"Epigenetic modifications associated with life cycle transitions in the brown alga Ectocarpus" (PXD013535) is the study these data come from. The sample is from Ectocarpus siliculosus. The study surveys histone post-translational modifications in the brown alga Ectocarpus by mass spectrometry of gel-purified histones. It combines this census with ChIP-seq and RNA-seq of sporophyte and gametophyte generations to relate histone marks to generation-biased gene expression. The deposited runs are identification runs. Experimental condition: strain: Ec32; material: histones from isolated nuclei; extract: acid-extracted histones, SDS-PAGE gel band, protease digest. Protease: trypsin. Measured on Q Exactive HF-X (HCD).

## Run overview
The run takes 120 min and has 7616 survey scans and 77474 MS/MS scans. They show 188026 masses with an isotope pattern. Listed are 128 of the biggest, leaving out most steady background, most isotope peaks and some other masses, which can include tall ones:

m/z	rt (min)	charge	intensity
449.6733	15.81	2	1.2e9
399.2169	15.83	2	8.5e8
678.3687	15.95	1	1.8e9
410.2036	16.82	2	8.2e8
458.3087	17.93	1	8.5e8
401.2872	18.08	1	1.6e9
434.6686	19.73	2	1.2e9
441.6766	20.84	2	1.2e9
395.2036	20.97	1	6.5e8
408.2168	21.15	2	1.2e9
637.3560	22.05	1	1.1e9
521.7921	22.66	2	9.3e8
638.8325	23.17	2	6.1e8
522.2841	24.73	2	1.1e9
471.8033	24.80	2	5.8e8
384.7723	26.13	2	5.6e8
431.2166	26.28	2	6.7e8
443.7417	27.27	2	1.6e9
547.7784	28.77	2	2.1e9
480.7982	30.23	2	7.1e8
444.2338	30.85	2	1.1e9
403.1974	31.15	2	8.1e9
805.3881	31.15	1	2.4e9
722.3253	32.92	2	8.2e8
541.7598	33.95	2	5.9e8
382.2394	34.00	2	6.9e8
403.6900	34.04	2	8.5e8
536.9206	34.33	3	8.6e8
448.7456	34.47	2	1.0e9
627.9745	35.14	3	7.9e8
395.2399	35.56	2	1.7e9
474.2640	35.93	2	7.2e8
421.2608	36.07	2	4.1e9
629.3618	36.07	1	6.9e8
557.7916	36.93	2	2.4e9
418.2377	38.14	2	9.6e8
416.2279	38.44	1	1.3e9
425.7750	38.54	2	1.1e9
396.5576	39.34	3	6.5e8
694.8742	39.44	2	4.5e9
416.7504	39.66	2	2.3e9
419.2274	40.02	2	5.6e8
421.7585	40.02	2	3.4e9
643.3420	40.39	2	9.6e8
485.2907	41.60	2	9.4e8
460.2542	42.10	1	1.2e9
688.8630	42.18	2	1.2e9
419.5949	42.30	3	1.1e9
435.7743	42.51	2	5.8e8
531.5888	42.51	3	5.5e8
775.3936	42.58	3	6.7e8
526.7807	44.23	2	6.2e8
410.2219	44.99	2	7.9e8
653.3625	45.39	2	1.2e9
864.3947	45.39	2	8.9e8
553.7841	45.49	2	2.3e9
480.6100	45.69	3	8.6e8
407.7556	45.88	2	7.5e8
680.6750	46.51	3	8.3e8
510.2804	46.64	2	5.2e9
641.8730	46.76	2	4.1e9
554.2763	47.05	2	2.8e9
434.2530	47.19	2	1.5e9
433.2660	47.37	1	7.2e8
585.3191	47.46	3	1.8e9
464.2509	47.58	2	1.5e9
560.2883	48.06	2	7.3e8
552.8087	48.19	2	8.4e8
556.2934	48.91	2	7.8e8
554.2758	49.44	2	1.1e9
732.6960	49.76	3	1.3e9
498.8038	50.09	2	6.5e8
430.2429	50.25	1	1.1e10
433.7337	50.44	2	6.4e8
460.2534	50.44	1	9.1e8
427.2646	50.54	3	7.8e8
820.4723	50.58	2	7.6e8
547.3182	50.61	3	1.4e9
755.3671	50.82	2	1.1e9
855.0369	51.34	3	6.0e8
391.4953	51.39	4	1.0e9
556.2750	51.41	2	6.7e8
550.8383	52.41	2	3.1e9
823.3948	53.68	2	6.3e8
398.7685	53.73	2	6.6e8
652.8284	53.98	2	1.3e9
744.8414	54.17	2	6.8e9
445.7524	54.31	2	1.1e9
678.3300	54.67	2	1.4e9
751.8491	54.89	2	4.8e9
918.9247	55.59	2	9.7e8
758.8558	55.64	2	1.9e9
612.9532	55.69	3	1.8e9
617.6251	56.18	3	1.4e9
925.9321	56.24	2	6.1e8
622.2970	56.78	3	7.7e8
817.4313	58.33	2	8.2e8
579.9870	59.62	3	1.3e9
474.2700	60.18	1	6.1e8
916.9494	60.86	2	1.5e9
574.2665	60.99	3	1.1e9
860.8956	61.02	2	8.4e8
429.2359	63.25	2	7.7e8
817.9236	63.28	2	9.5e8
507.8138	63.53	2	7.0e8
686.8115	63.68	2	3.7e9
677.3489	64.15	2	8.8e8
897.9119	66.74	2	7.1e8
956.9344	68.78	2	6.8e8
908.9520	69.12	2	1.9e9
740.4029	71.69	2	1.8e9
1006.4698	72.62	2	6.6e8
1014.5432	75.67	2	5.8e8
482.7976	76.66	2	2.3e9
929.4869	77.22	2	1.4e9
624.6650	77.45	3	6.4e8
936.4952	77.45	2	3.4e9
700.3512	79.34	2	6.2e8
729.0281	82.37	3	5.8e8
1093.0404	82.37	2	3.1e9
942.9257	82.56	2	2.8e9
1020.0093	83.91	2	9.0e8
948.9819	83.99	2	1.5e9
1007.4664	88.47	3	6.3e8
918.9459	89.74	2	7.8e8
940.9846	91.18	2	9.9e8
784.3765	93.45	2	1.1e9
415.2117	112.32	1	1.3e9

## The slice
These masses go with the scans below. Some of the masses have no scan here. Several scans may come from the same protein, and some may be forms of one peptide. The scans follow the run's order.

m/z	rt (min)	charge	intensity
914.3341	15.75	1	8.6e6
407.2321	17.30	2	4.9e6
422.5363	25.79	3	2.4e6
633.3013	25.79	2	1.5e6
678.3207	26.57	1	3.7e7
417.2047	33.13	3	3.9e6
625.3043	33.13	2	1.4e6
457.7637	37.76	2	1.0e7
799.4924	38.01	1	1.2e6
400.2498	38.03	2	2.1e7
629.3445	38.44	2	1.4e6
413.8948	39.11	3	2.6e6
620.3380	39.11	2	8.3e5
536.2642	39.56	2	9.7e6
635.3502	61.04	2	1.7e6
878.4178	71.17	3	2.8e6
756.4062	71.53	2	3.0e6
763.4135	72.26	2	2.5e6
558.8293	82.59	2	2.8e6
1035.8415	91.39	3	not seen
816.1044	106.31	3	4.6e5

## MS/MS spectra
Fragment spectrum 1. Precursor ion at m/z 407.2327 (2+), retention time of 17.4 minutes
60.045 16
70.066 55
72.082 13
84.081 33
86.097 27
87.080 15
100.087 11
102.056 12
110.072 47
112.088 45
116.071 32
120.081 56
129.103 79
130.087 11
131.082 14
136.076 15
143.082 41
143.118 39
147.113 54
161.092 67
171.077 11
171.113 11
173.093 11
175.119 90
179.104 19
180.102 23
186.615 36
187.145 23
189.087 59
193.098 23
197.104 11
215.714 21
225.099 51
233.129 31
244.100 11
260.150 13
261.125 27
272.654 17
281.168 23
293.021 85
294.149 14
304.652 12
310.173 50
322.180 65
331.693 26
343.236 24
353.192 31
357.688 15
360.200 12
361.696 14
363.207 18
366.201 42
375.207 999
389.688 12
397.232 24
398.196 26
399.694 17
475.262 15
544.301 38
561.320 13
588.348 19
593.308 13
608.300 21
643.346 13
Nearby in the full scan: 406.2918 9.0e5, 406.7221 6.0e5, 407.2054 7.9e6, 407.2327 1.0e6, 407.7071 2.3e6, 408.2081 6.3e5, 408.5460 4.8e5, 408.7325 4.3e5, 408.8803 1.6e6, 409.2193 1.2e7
Identified fragments: no ion series assigned
Candidates, best first: no peptide assigned

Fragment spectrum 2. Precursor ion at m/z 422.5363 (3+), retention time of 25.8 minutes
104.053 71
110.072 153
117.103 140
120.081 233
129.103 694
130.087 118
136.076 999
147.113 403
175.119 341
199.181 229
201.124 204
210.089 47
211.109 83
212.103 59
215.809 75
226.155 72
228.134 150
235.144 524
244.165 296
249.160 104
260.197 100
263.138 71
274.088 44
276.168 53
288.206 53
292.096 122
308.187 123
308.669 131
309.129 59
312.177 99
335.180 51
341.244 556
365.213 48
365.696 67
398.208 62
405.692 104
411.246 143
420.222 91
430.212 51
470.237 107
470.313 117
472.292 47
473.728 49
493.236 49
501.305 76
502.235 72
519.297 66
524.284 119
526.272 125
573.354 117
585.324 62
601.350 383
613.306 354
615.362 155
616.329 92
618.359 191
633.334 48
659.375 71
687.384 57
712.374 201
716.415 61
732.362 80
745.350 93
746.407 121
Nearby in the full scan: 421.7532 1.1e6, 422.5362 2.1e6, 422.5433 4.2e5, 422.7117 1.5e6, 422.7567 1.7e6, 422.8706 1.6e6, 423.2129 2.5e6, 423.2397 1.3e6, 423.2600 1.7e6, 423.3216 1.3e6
Identified fragments: y1 +R at 175.119, y2 +H at 312.177, y3 +V at 411.246, y4 +D at 526.272, y5 +S at 613.306, y6 +V at 712.374, y7^2 +M[Oxidation] at 430.212, y8^2 +S at 473.728, y9^2 +G at 502.235, b2 +YV at 263.138, y7-64^2 at 398.208, y9-64^2 at 470.237, y9-18^2 at 493.236, a2 at 235.144, int(GSM[Oxidation]-18) at 274.088, int(GSM[Oxidation]) at 292.096, immonium M at 104.053, immonium H at 110.072, immonium Y at 136.076
Candidates, best first:
1. YVGSM[Oxidation]VSDVHR: 99%
From: Fructose-1,6-bisphosphatase, cytosolic (Esi_0142_0023, D7FK80)

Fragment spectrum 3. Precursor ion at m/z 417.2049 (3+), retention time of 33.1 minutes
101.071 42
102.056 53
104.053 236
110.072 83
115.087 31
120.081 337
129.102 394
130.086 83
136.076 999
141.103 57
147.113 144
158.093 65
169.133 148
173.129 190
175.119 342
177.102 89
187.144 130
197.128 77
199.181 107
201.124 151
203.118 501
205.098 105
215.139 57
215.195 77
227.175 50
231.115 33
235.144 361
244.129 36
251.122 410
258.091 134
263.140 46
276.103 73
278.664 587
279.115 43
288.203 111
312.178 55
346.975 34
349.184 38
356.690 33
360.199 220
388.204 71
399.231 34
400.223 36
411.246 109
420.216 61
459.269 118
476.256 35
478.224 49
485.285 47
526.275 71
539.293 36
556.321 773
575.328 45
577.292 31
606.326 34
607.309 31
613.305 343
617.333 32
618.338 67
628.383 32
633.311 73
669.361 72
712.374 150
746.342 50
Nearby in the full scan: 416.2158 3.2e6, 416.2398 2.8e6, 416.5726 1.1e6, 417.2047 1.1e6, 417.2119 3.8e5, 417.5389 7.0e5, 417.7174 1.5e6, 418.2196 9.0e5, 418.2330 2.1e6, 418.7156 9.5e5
Relative to scan 2, the neutral mass is about 15.99 Da lighter. Recurring here: that scan's b2, y1, y2, y3, y4, y5 and y6.
Identified fragments: y1 +R at 175.119, y2 +H at 312.178, y3 +V at 411.246, y4 +D at 526.275, y5 +S at 613.305, y6 +V at 712.374, y6^2 at 356.690, b2 +YV at 263.140, y1-17 at 158.093, a2 at 235.144, int(VGS) at 244.129, int(GSM-18) at 258.091, int(GSM) at 276.103, immonium M at 104.053, immonium H at 110.072, immonium Y at 136.076
Candidates, best first:
1. YVGSMVSDVHR: 99%
From: Fructose-1,6-bisphosphatase, cytosolic (Esi_0142_0023, D7FK80)

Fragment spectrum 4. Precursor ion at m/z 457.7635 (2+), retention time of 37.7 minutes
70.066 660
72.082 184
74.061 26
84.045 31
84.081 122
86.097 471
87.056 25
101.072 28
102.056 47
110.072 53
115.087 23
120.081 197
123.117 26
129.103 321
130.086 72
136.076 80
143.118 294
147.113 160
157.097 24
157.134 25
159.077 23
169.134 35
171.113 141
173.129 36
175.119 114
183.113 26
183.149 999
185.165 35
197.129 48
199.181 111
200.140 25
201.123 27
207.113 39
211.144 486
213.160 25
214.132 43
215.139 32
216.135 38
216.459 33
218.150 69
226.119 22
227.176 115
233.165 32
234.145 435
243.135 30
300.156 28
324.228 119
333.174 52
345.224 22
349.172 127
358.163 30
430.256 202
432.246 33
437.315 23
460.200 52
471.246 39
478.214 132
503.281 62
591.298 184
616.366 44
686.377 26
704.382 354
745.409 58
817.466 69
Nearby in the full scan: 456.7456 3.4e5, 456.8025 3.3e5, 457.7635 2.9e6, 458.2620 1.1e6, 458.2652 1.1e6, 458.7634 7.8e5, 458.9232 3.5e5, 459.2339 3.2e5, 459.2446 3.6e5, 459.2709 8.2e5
Identified fragments: y1 +K at 147.113, y2 +S at 234.145, y3 +D at 349.172, y4 +E at 478.214, y5 +I at 591.298, y6 +I at 704.382, y7 +I at 817.466, b2 +PI at 211.144, b3 +I at 324.228, b4 +I at 437.315, y1-18 at 129.103, y1-17 at 130.086, y2-18 at 216.135, y4-18 at 460.200, y6-18 at 686.377, a2 at 183.149, int(II-28) at 199.181, int(IE-28) at 215.139, int(II) at 227.176, int(IE) at 243.135, int(IED) at 358.163, int(IIED) at 471.246, immonium P at 70.066, immonium E-18 at 84.045, immonium K-17 at 84.081, immonium L/I at 86.097, immonium E at 102.056
Candidates, best first:
1. PIIIEDSK: 99%
From: Fructose-1,6-bisphosphatase, cytosolic (Esi_0142_0023, D7FK80)

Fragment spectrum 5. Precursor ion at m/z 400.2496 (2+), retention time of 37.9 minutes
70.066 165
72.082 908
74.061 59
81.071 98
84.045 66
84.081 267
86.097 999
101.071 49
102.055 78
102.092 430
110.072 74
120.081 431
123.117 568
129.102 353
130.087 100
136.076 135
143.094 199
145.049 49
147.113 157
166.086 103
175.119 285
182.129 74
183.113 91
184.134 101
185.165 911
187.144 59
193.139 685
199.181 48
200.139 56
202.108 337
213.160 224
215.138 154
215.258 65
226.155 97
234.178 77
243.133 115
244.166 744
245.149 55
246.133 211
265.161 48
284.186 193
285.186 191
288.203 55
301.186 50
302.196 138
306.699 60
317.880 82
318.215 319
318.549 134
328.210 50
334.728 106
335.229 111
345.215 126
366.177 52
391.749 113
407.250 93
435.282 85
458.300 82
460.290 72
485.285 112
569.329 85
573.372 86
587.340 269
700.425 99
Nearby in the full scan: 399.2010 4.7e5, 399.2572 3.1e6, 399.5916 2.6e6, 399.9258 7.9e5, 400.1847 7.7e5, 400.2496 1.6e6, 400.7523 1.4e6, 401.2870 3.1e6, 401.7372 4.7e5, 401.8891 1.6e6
Identified fragments: y1 +K at 147.113, y2 +P at 244.166, y3 +T at 345.215, y4 +I at 458.300, y5 +E at 587.340, y6 +L at 700.425, b2 +VL at 213.160, y1-18 at 129.102, y1-17 at 130.087, y2-18 at 226.155, y5-18 at 569.329, a2 at 185.165, immonium P at 70.066, immonium V at 72.082, immonium T at 74.061, immonium E-18 at 84.045, immonium K-17 at 84.081, immonium L/I at 86.097, immonium E at 102.055
Candidates, best first:
1. VLEITPK: 99%
From: Fructose-1,6-bisphosphatase, cytosolic (Esi_0142_0023, D7FK80)

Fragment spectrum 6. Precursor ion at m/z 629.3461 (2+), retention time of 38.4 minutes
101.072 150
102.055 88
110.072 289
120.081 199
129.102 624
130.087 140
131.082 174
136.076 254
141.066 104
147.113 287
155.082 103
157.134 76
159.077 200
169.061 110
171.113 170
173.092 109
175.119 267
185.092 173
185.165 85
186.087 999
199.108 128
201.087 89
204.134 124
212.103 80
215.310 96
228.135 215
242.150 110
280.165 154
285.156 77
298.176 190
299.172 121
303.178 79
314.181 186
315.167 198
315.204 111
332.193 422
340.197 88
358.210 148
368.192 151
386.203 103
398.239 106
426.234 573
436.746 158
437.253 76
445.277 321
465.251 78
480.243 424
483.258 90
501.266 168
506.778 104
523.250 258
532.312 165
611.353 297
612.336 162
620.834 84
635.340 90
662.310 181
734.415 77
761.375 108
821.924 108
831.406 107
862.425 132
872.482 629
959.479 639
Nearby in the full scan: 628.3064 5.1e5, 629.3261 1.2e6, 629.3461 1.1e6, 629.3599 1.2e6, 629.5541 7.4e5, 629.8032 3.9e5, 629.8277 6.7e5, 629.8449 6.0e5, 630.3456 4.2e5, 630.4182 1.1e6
Identified fragments: y1 +R at 175.119, y8 at 872.482, y8^2 at 436.746, b3 +GGL at 228.135, b4 +G at 285.156, b5 +T at 386.203, b6 +P at 483.258, y10-18^2 at 506.778, b5-18 at 368.192, a5 at 358.210, precursor-17^2 at 620.834
Candidates, best first:
1. GGLGTPTTTTPVR: 90%
From: Uncharacterized protein (Esi_0006_0175, D8LQK9)

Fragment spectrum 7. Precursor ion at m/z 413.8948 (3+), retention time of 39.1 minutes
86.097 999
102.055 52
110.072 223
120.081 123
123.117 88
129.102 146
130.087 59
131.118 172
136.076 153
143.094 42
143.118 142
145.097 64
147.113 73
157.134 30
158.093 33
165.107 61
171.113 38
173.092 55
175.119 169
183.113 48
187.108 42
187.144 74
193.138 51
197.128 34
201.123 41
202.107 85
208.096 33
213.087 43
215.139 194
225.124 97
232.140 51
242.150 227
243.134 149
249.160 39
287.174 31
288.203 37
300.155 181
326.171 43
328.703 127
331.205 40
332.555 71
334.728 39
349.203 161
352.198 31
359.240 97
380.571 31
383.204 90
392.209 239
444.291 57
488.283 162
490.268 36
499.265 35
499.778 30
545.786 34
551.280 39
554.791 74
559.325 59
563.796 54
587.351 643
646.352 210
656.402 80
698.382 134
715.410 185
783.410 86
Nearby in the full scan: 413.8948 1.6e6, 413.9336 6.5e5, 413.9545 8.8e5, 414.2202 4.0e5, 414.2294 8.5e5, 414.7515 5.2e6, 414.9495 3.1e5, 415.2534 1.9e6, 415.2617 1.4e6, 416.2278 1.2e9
Identified fragments: y1 +R at 175.119, y2 +G at 232.140, y3 +V at 331.205, y4 +I at 444.291, y5 +D at 559.325, y6 +S at 646.352, y7 +H at 783.410, y7^2 at 392.209, y10^2 +ETL at 563.796, b2 +LE at 243.134, y1-17 at 158.093, y7-18^2 at 383.204, y9-18^2 at 490.268, y10-18^2 at 554.791, b2-18 at 225.124, b3-18 at 326.171, a2 at 215.139, int(TLH) at 352.198, immonium L/I at 86.097, immonium E at 102.055, immonium H at 110.072
Candidates, best first:
1. LETLHSDIVGR: 99%
From: Uncharacterized protein (Esi_0006_0175, D8LQK9)

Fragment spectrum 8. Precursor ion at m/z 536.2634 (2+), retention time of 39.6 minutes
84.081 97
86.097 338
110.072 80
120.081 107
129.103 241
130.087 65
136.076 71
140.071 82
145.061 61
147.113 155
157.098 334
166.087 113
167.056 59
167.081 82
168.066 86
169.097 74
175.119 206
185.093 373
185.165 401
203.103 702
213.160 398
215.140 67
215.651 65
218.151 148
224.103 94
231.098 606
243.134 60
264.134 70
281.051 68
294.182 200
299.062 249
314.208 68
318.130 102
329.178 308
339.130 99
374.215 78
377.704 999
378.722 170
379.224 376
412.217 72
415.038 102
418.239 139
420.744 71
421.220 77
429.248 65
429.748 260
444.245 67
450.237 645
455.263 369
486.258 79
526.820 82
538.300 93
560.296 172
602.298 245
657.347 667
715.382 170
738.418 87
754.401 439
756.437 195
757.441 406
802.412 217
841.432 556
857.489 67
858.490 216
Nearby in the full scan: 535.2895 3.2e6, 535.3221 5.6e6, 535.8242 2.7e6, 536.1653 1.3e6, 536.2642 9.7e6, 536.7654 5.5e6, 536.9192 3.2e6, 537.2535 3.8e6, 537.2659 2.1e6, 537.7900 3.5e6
Identified fragments: y1 +R at 175.119, y3 +AQ at 374.215, y4 +W at 560.296, y5 +P at 657.347, y5^2 at 329.178, y6 +P at 754.401, y6^2 at 377.704, y7 +S at 841.432, y7^2 at 421.220, b2 +TE at 231.098, b3 +S at 318.130, y7-18^2 at 412.217, a2 at 203.103
Candidates, best first:
1. TESPPWAQR: 99%
From: Fructose-1,6-bisphosphatase, cytosolic (Esi_0142_0023, D7FK80)

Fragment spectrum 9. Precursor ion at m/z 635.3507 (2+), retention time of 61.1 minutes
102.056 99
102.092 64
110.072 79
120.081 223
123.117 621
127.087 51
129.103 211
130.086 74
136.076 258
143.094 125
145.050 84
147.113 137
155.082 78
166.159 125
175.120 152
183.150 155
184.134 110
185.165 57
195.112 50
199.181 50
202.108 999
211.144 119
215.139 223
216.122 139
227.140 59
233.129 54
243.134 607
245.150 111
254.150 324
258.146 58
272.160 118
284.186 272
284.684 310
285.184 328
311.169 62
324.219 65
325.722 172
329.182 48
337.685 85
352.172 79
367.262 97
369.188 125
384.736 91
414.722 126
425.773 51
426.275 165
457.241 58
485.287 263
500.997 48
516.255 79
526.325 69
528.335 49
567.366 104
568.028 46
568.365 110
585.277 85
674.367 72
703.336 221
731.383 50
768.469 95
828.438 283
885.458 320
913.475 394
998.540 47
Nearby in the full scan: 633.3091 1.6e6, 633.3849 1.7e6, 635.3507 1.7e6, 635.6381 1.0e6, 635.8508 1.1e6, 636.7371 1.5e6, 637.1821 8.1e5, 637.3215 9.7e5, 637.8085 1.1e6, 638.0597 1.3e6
Identified fragments: y1 +R at 175.120, y6 at 674.367, y6^2 at 337.685, y7 +G at 731.383, y8 +P at 828.438, y8^2 at 414.722, y9 +G at 885.458, y10 +L at 998.540, b3 +GTL at 272.160, b3-18 at 254.150, immonium F at 120.081
Candidates, best first:
1. GTLLGPGPPSAFR: 95%
From: Dual-specificity tyrosine-phosphorylation regulated kinase (PK, D7G593)

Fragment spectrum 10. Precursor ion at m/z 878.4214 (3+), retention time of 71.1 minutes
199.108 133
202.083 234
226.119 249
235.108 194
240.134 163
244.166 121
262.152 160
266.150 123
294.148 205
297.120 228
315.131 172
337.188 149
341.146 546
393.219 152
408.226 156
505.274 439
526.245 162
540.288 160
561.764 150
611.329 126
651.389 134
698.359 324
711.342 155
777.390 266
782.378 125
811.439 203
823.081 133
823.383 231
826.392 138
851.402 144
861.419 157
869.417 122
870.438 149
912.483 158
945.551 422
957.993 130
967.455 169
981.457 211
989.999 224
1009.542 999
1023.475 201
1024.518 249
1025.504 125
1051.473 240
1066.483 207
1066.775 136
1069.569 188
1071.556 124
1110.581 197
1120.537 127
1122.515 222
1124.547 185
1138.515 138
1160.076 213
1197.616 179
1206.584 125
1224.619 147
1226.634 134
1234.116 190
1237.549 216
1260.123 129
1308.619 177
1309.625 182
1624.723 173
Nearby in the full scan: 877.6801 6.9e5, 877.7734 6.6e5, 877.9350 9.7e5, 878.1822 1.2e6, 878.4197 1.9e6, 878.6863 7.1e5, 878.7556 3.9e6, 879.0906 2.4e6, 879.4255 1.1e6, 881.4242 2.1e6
Identified fragments: y2 +M[Oxidation]K at 294.148, y3 +V at 393.219, y4 +F at 540.288, y5 +A at 611.329, y6 +S at 698.359, y7 +L at 811.439, y8 +T at 912.483, y9 +P at 1009.542, y9^2 at 505.274, y10 +T at 1110.581, y11 +S at 1197.616, y18^2 at 989.999, y21^2 +PQD at 1160.076, b3 +[Acetyl]-ASN at 315.131, b10 at 1122.515, b10^2 at 561.764, b11 +D at 1237.549, b15 at 1624.723, b3-18 at 297.120, int(PQD) at 341.146, int(PDRVDQ) at 711.342
Candidates, best first:
1. [Acetyl]-ASNPQDPDRVDQASTPTLSAFVM[Oxidation]K: 99%
From: Fructose-1,6-bisphosphatase, cytosolic (Esi_0142_0023, D7FK80)

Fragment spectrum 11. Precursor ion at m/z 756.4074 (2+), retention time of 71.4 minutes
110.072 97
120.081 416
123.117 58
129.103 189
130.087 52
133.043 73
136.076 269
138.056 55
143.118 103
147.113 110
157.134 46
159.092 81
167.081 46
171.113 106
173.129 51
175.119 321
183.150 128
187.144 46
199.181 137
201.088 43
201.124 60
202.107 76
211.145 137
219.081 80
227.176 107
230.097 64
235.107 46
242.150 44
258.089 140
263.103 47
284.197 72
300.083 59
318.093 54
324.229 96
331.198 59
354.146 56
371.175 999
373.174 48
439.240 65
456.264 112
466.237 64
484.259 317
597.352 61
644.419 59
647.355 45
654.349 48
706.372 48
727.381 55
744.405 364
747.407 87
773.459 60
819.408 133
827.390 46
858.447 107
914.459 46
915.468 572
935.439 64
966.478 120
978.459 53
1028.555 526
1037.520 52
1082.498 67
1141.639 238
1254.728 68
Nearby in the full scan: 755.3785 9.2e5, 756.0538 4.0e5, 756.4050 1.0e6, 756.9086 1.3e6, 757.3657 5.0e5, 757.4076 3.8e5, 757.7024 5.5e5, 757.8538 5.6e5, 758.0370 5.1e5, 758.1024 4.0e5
Identified fragments: y1 +R at 175.119, y5 at 647.355, y6 +P at 744.405, y7 +N at 858.447, y8 +G at 915.468, y9 +I at 1028.555, y10 +I at 1141.639, y11 +I at 1254.728, b2 +C[Carbamidomethyl]P at 258.089, b3 +I at 371.175, b4 +I at 484.259, y6-17 at 727.381, a1 at 133.043, a2 at 230.097, a4 at 456.264, precursor-18^2 at 747.407, int(IG-28) at 143.118, int(IG) at 171.113, int(PI-28) at 183.150, int(II-28) at 199.181, int(PI) at 211.145, int(II) at 227.176, int(IIG) at 284.197, int(PII) at 324.229, immonium F at 120.081
Candidates, best first:
1. C[Carbamidomethyl]PIIIGNPPFVER: 99%
From: Fructose-1,6-bisphosphatase, cytosolic (Esi_0142_0023, D7FK80)

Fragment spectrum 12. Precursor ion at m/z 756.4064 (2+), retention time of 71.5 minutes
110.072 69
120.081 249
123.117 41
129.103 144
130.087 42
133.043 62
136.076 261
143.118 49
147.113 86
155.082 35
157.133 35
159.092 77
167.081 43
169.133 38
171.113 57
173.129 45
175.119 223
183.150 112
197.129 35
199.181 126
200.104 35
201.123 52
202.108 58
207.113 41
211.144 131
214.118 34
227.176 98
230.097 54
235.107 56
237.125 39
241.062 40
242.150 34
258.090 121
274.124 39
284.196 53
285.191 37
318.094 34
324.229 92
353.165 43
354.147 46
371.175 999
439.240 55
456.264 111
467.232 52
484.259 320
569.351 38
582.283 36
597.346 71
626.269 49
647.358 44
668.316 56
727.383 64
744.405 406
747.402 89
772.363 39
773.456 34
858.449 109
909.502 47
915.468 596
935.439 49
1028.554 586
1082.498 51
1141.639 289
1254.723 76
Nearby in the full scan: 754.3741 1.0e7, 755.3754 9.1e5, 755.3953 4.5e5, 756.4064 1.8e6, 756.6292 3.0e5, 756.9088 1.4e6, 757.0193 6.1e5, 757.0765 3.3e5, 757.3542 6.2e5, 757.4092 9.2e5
The same precursor as scan 11 and at about the same time. The peaks in common include scan 11's y1, y5, y6, y7, y8, y9, y10 and y11.
Identified fragments: y1 +R at 175.119, y5 at 647.358, y6 +P at 744.405, y7 +N at 858.449, y8 +G at 915.468, y9 +I at 1028.554, y10 +I at 1141.639, y11 +I at 1254.723, b2 +C[Carbamidomethyl]P at 258.090, b3 +I at 371.175, b4 +I at 484.259, b5 +I at 597.346, y6-17 at 727.383, b3-18 at 353.165, a1 at 133.043, a2 at 230.097, a4 at 456.264, a5 at 569.351, precursor-18^2 at 747.402, int(IG-28) at 143.118, int(IG) at 171.113, int(PI-28) at 183.150, int(II-28) at 199.181, int(PI) at 211.144, int(II) at 227.176, int(IIG) at 284.196, int(PII) at 324.229, immonium F at 120.081
Candidates, best first:
1. C[Carbamidomethyl]PIIIGNPPFVER: 99%
From: Fructose-1,6-bisphosphatase, cytosolic (Esi_0142_0023, D7FK80)

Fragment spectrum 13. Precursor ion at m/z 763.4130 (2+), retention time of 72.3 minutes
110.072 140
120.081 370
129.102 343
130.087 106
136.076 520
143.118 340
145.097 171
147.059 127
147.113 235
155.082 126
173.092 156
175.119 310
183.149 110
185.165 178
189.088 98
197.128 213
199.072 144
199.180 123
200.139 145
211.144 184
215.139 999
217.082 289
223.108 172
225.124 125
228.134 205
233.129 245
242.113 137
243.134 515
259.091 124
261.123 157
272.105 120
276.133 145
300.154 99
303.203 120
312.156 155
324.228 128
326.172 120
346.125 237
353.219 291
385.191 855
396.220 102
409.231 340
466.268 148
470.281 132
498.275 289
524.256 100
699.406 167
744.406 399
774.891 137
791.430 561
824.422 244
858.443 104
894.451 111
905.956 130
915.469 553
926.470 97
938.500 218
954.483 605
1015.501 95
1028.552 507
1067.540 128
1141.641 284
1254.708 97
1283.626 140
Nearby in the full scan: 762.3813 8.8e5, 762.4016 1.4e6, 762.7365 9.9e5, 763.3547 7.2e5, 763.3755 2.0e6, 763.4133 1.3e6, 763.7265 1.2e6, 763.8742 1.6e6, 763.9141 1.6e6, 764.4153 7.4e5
Relative to scan 11, this peptide measures about 14.01 Da heavier. Recurring here: scan 11's y1, y6, y7, y8, y9, y10 and y11. Moved by the same mass: scan 11's b2 to 272.105, b3 to 385.191, b4 to 498.275.
Identified fragments: y1 +R at 175.119, y6 at 744.406, y7 +N at 858.443, y8 +G at 915.469, y9 +I at 1028.552, y10 +I at 1141.641, y11 +I at 1254.708, b2 +C[Propionamide]P at 272.105, b3 +I at 385.191, b4 +I at 498.275, a1 at 147.059, a4 at 470.281, int(PII) at 324.228, immonium F at 120.081
Candidates, best first:
1. C[Propionamide]PIIIGNPPFVER: 70%
From: Fructose-1,6-bisphosphatase, cytosolic (Esi_0142_0023, D7FK80), if the peptide is right

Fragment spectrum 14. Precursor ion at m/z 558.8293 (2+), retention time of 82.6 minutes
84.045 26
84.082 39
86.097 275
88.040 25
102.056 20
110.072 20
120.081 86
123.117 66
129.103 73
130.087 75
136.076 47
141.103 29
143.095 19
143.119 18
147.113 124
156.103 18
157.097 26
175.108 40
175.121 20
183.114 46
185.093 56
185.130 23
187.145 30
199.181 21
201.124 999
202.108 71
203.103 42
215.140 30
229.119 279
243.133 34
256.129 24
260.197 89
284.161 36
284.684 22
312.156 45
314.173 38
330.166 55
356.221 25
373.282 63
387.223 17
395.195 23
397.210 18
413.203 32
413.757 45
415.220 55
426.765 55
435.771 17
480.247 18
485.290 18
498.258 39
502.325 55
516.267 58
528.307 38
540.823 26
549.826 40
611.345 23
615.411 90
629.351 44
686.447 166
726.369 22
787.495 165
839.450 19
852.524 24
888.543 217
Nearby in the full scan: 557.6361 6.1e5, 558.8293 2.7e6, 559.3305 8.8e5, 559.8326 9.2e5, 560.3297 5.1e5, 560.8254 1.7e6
Identified fragments: y1 +K at 147.113, y2 +I at 260.197, y3 +I at 373.282, y4 +E at 502.325, y5 +L at 615.411, y6 +A at 686.447, y7 +T at 787.495, y8 +T at 888.543, b2 +DL at 229.119, b3 +T at 330.166, y1-18 at 129.103, y1-17 at 130.087, y8-18^2 at 435.771, b3-18 at 312.156, b4-18 at 413.203, b7-18 at 726.369, b8-18 at 839.450, a1 at 88.040, a2 at 201.124, precursor-18^2 at 549.826, int(TT-28) at 175.108, int(TT-18) at 185.093, int(AL) at 185.130, int(LT-28) at 187.145, int(TT) at 203.103, int(LT) at 215.140, int(LE) at 243.133, int(ALE) at 314.173, int(LEI) at 356.221, int(LTTA) at 387.223, int(TALE) at 415.220, immonium E-18 at 84.045, immonium K-17 at 84.082, immonium L/I at 86.097, immonium E at 102.056
Candidates, best first:
1. DLTTALEIIK: 99%
From: Uncharacterized protein (Esi_0006_0175, D8LQK9)

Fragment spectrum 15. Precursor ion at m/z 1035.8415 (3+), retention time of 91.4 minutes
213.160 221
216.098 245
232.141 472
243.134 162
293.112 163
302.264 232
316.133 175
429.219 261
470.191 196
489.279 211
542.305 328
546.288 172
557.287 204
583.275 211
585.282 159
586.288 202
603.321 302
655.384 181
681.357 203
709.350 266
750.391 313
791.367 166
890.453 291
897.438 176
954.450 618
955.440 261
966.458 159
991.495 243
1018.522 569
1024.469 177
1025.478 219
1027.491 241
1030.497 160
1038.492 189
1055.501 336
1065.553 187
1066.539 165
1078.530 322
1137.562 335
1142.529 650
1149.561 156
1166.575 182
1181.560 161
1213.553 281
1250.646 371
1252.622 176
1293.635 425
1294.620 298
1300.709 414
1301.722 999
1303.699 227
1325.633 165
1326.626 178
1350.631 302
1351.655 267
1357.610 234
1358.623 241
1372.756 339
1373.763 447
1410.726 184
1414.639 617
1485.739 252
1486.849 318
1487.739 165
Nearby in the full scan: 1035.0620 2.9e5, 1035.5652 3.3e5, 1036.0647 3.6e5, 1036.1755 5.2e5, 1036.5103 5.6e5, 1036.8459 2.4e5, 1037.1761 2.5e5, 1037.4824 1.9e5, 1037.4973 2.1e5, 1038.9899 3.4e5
Identified fragments: y2 +GR at 232.141, y5 +GSI at 489.279, y6 +N at 603.321, y7 +F at 750.391, y8 +M[Oxidation] at 897.438, y9 +G at 954.450, y10 +T at 1055.501, y11 +S at 1142.529, y12 +A at 1213.553, y14 +GS at 1357.610, y15 +G at 1414.639, b2 +VL at 213.160, b6 at 709.350, b9 +PM[Oxidation]A at 1024.469, b10 +L at 1137.562, b11 +I at 1250.646, y6-17 at 586.288, y9-64 at 890.453, y10-64 at 991.495, y11-64 at 1078.530, y12-64 at 1149.561, a6 at 681.357, int(GSA) at 216.098, int(PM[Oxidation]A) at 316.133, int(PM[Oxidation]AL) at 429.219, int(PM[Oxidation]ALI) at 542.305, int(PM[Oxidation]ALII) at 655.384, b9 M+1 at 1025.478, y14 M+1 at 1358.623
Candidates, best first:
1. VLYEGFPM[Oxidation]ALIIEQAGGSASTGM[Oxidation]FNGSIGR: 99%
From: Fructose-1,6-bisphosphatase, cytosolic (Esi_0142_0023, D7FK80)

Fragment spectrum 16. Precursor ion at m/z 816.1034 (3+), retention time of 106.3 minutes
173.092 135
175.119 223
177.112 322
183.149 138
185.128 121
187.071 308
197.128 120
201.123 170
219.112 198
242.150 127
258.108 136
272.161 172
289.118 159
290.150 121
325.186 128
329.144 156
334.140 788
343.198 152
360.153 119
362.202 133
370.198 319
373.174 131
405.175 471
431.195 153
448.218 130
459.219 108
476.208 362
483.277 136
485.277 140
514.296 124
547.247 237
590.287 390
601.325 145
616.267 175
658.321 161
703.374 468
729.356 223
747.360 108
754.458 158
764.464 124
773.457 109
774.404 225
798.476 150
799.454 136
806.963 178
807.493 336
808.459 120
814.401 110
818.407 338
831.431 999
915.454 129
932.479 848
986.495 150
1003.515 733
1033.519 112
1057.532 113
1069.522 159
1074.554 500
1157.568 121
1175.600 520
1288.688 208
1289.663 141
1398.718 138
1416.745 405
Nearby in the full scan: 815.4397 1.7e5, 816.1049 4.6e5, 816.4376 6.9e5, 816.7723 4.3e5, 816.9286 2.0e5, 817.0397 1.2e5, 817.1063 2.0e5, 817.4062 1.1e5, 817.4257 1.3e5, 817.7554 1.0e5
Identified fragments: y3 +SQK at 362.202, y5 +NN at 590.287, y6 +L at 703.374, y7 +A at 774.404, y8 +G at 831.431, y9 +T at 932.479, y10 +A at 1003.515, y11 +A at 1074.554, y12 +T at 1175.600, y13 +L at 1288.688, y15 +GA at 1416.745, b2 +DA at 187.071, b3 +F at 334.140, b4 +A at 405.175, b5 +A at 476.208, b6 +A at 547.247, b8 +SL at 747.360, b9 +A at 818.407, y3-17^2 at 173.092, y4-17 at 459.219, y8-17 at 814.401, y9-17 at 915.454, y10-17 at 986.495, y11-17 at 1057.532, y15-18 at 1398.718, b7-18 at 616.267, b8-18 at 729.356, a5 at 448.218, int(LA) at 185.128, int(SL) at 201.123, int(AF) at 219.112, int(GAL) at 242.150, int(ASL) at 272.161, int(AFA) at 290.150, int(AASL) at 343.198
Candidates, best first:
1. DAFAAASLALVGALTAATGALNNSQK: 99%
From: Uncharacterized protein (Esi_0006_0175, D8LQK9)

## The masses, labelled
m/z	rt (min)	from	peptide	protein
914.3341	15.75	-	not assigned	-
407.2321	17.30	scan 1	not assigned	-
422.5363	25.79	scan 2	YVGSM[Oxidation]VSDVHR	Fructose-1,6-bisphosphatase, cytosolic (D7FK80)
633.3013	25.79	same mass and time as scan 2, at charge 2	YVGSM[Oxidation]VSDVHR	Fructose-1,6-bisphosphatase, cytosolic (D7FK80)
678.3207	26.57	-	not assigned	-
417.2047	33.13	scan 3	YVGSMVSDVHR	Fructose-1,6-bisphosphatase, cytosolic (D7FK80)
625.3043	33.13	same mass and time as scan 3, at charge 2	YVGSMVSDVHR	Fructose-1,6-bisphosphatase, cytosolic (D7FK80)
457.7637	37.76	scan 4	PIIIEDSK	Fructose-1,6-bisphosphatase, cytosolic (D7FK80)
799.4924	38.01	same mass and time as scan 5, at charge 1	VLEITPK	Fructose-1,6-bisphosphatase, cytosolic (D7FK80)
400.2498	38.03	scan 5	VLEITPK	Fructose-1,6-bisphosphatase, cytosolic (D7FK80)
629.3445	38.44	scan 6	GGLGTPTTTTPVR	Uncharacterized protein (D8LQK9)
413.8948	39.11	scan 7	LETLHSDIVGR	Uncharacterized protein (D8LQK9)
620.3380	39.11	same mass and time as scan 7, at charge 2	LETLHSDIVGR	Uncharacterized protein (D8LQK9)
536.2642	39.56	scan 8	TESPPWAQR	Fructose-1,6-bisphosphatase, cytosolic (D7FK80)
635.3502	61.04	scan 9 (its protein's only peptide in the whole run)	GTLLGPGPPSAFR	Dual-specificity tyrosine-phosphorylation regulated kinase (D7G593) (rests on one peptide)
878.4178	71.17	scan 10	[Acetyl]-ASNPQDPDRVDQASTPTLSAFVM[Oxidation]K	Fructose-1,6-bisphosphatase, cytosolic (D7FK80)
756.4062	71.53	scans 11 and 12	C[Carbamidomethyl]PIIIGNPPFVER	Fructose-1,6-bisphosphatase, cytosolic (D7FK80)
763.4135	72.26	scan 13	C[Propionamide]PIIIGNPPFVER (uncertain)	Fructose-1,6-bisphosphatase, cytosolic (D7FK80), if the peptide is right
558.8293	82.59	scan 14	DLTTALEIIK	Uncharacterized protein (D8LQK9)
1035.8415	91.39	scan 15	VLYEGFPM[Oxidation]ALIIEQAGGSASTGM[Oxidation]FNGSIGR	Fructose-1,6-bisphosphatase, cytosolic (D7FK80)
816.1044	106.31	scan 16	DAFAAASLALVGALTAATGALNNSQK	Uncharacterized protein (D8LQK9)

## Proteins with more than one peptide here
- Scans 2, 3, 4, 5, 8, 10, 11, 12 and 15: 7 peptides of Fructose-1,6-bisphosphatase, cytosolic (Esi_0142_0023, D7FK80). These scans cover residues 2-25, 104-111, 142-161, 184-220 and 226-238 of its 246 residues. Scan 13 may belong here too.
- Scans 6, 7, 14 and 16: 4 peptides of Uncharacterized protein (Esi_0006_0175, D8LQK9). These scans cover residues 938-948, 987-1012, 1139-1148 and 1245-1257 of its 1379 residues.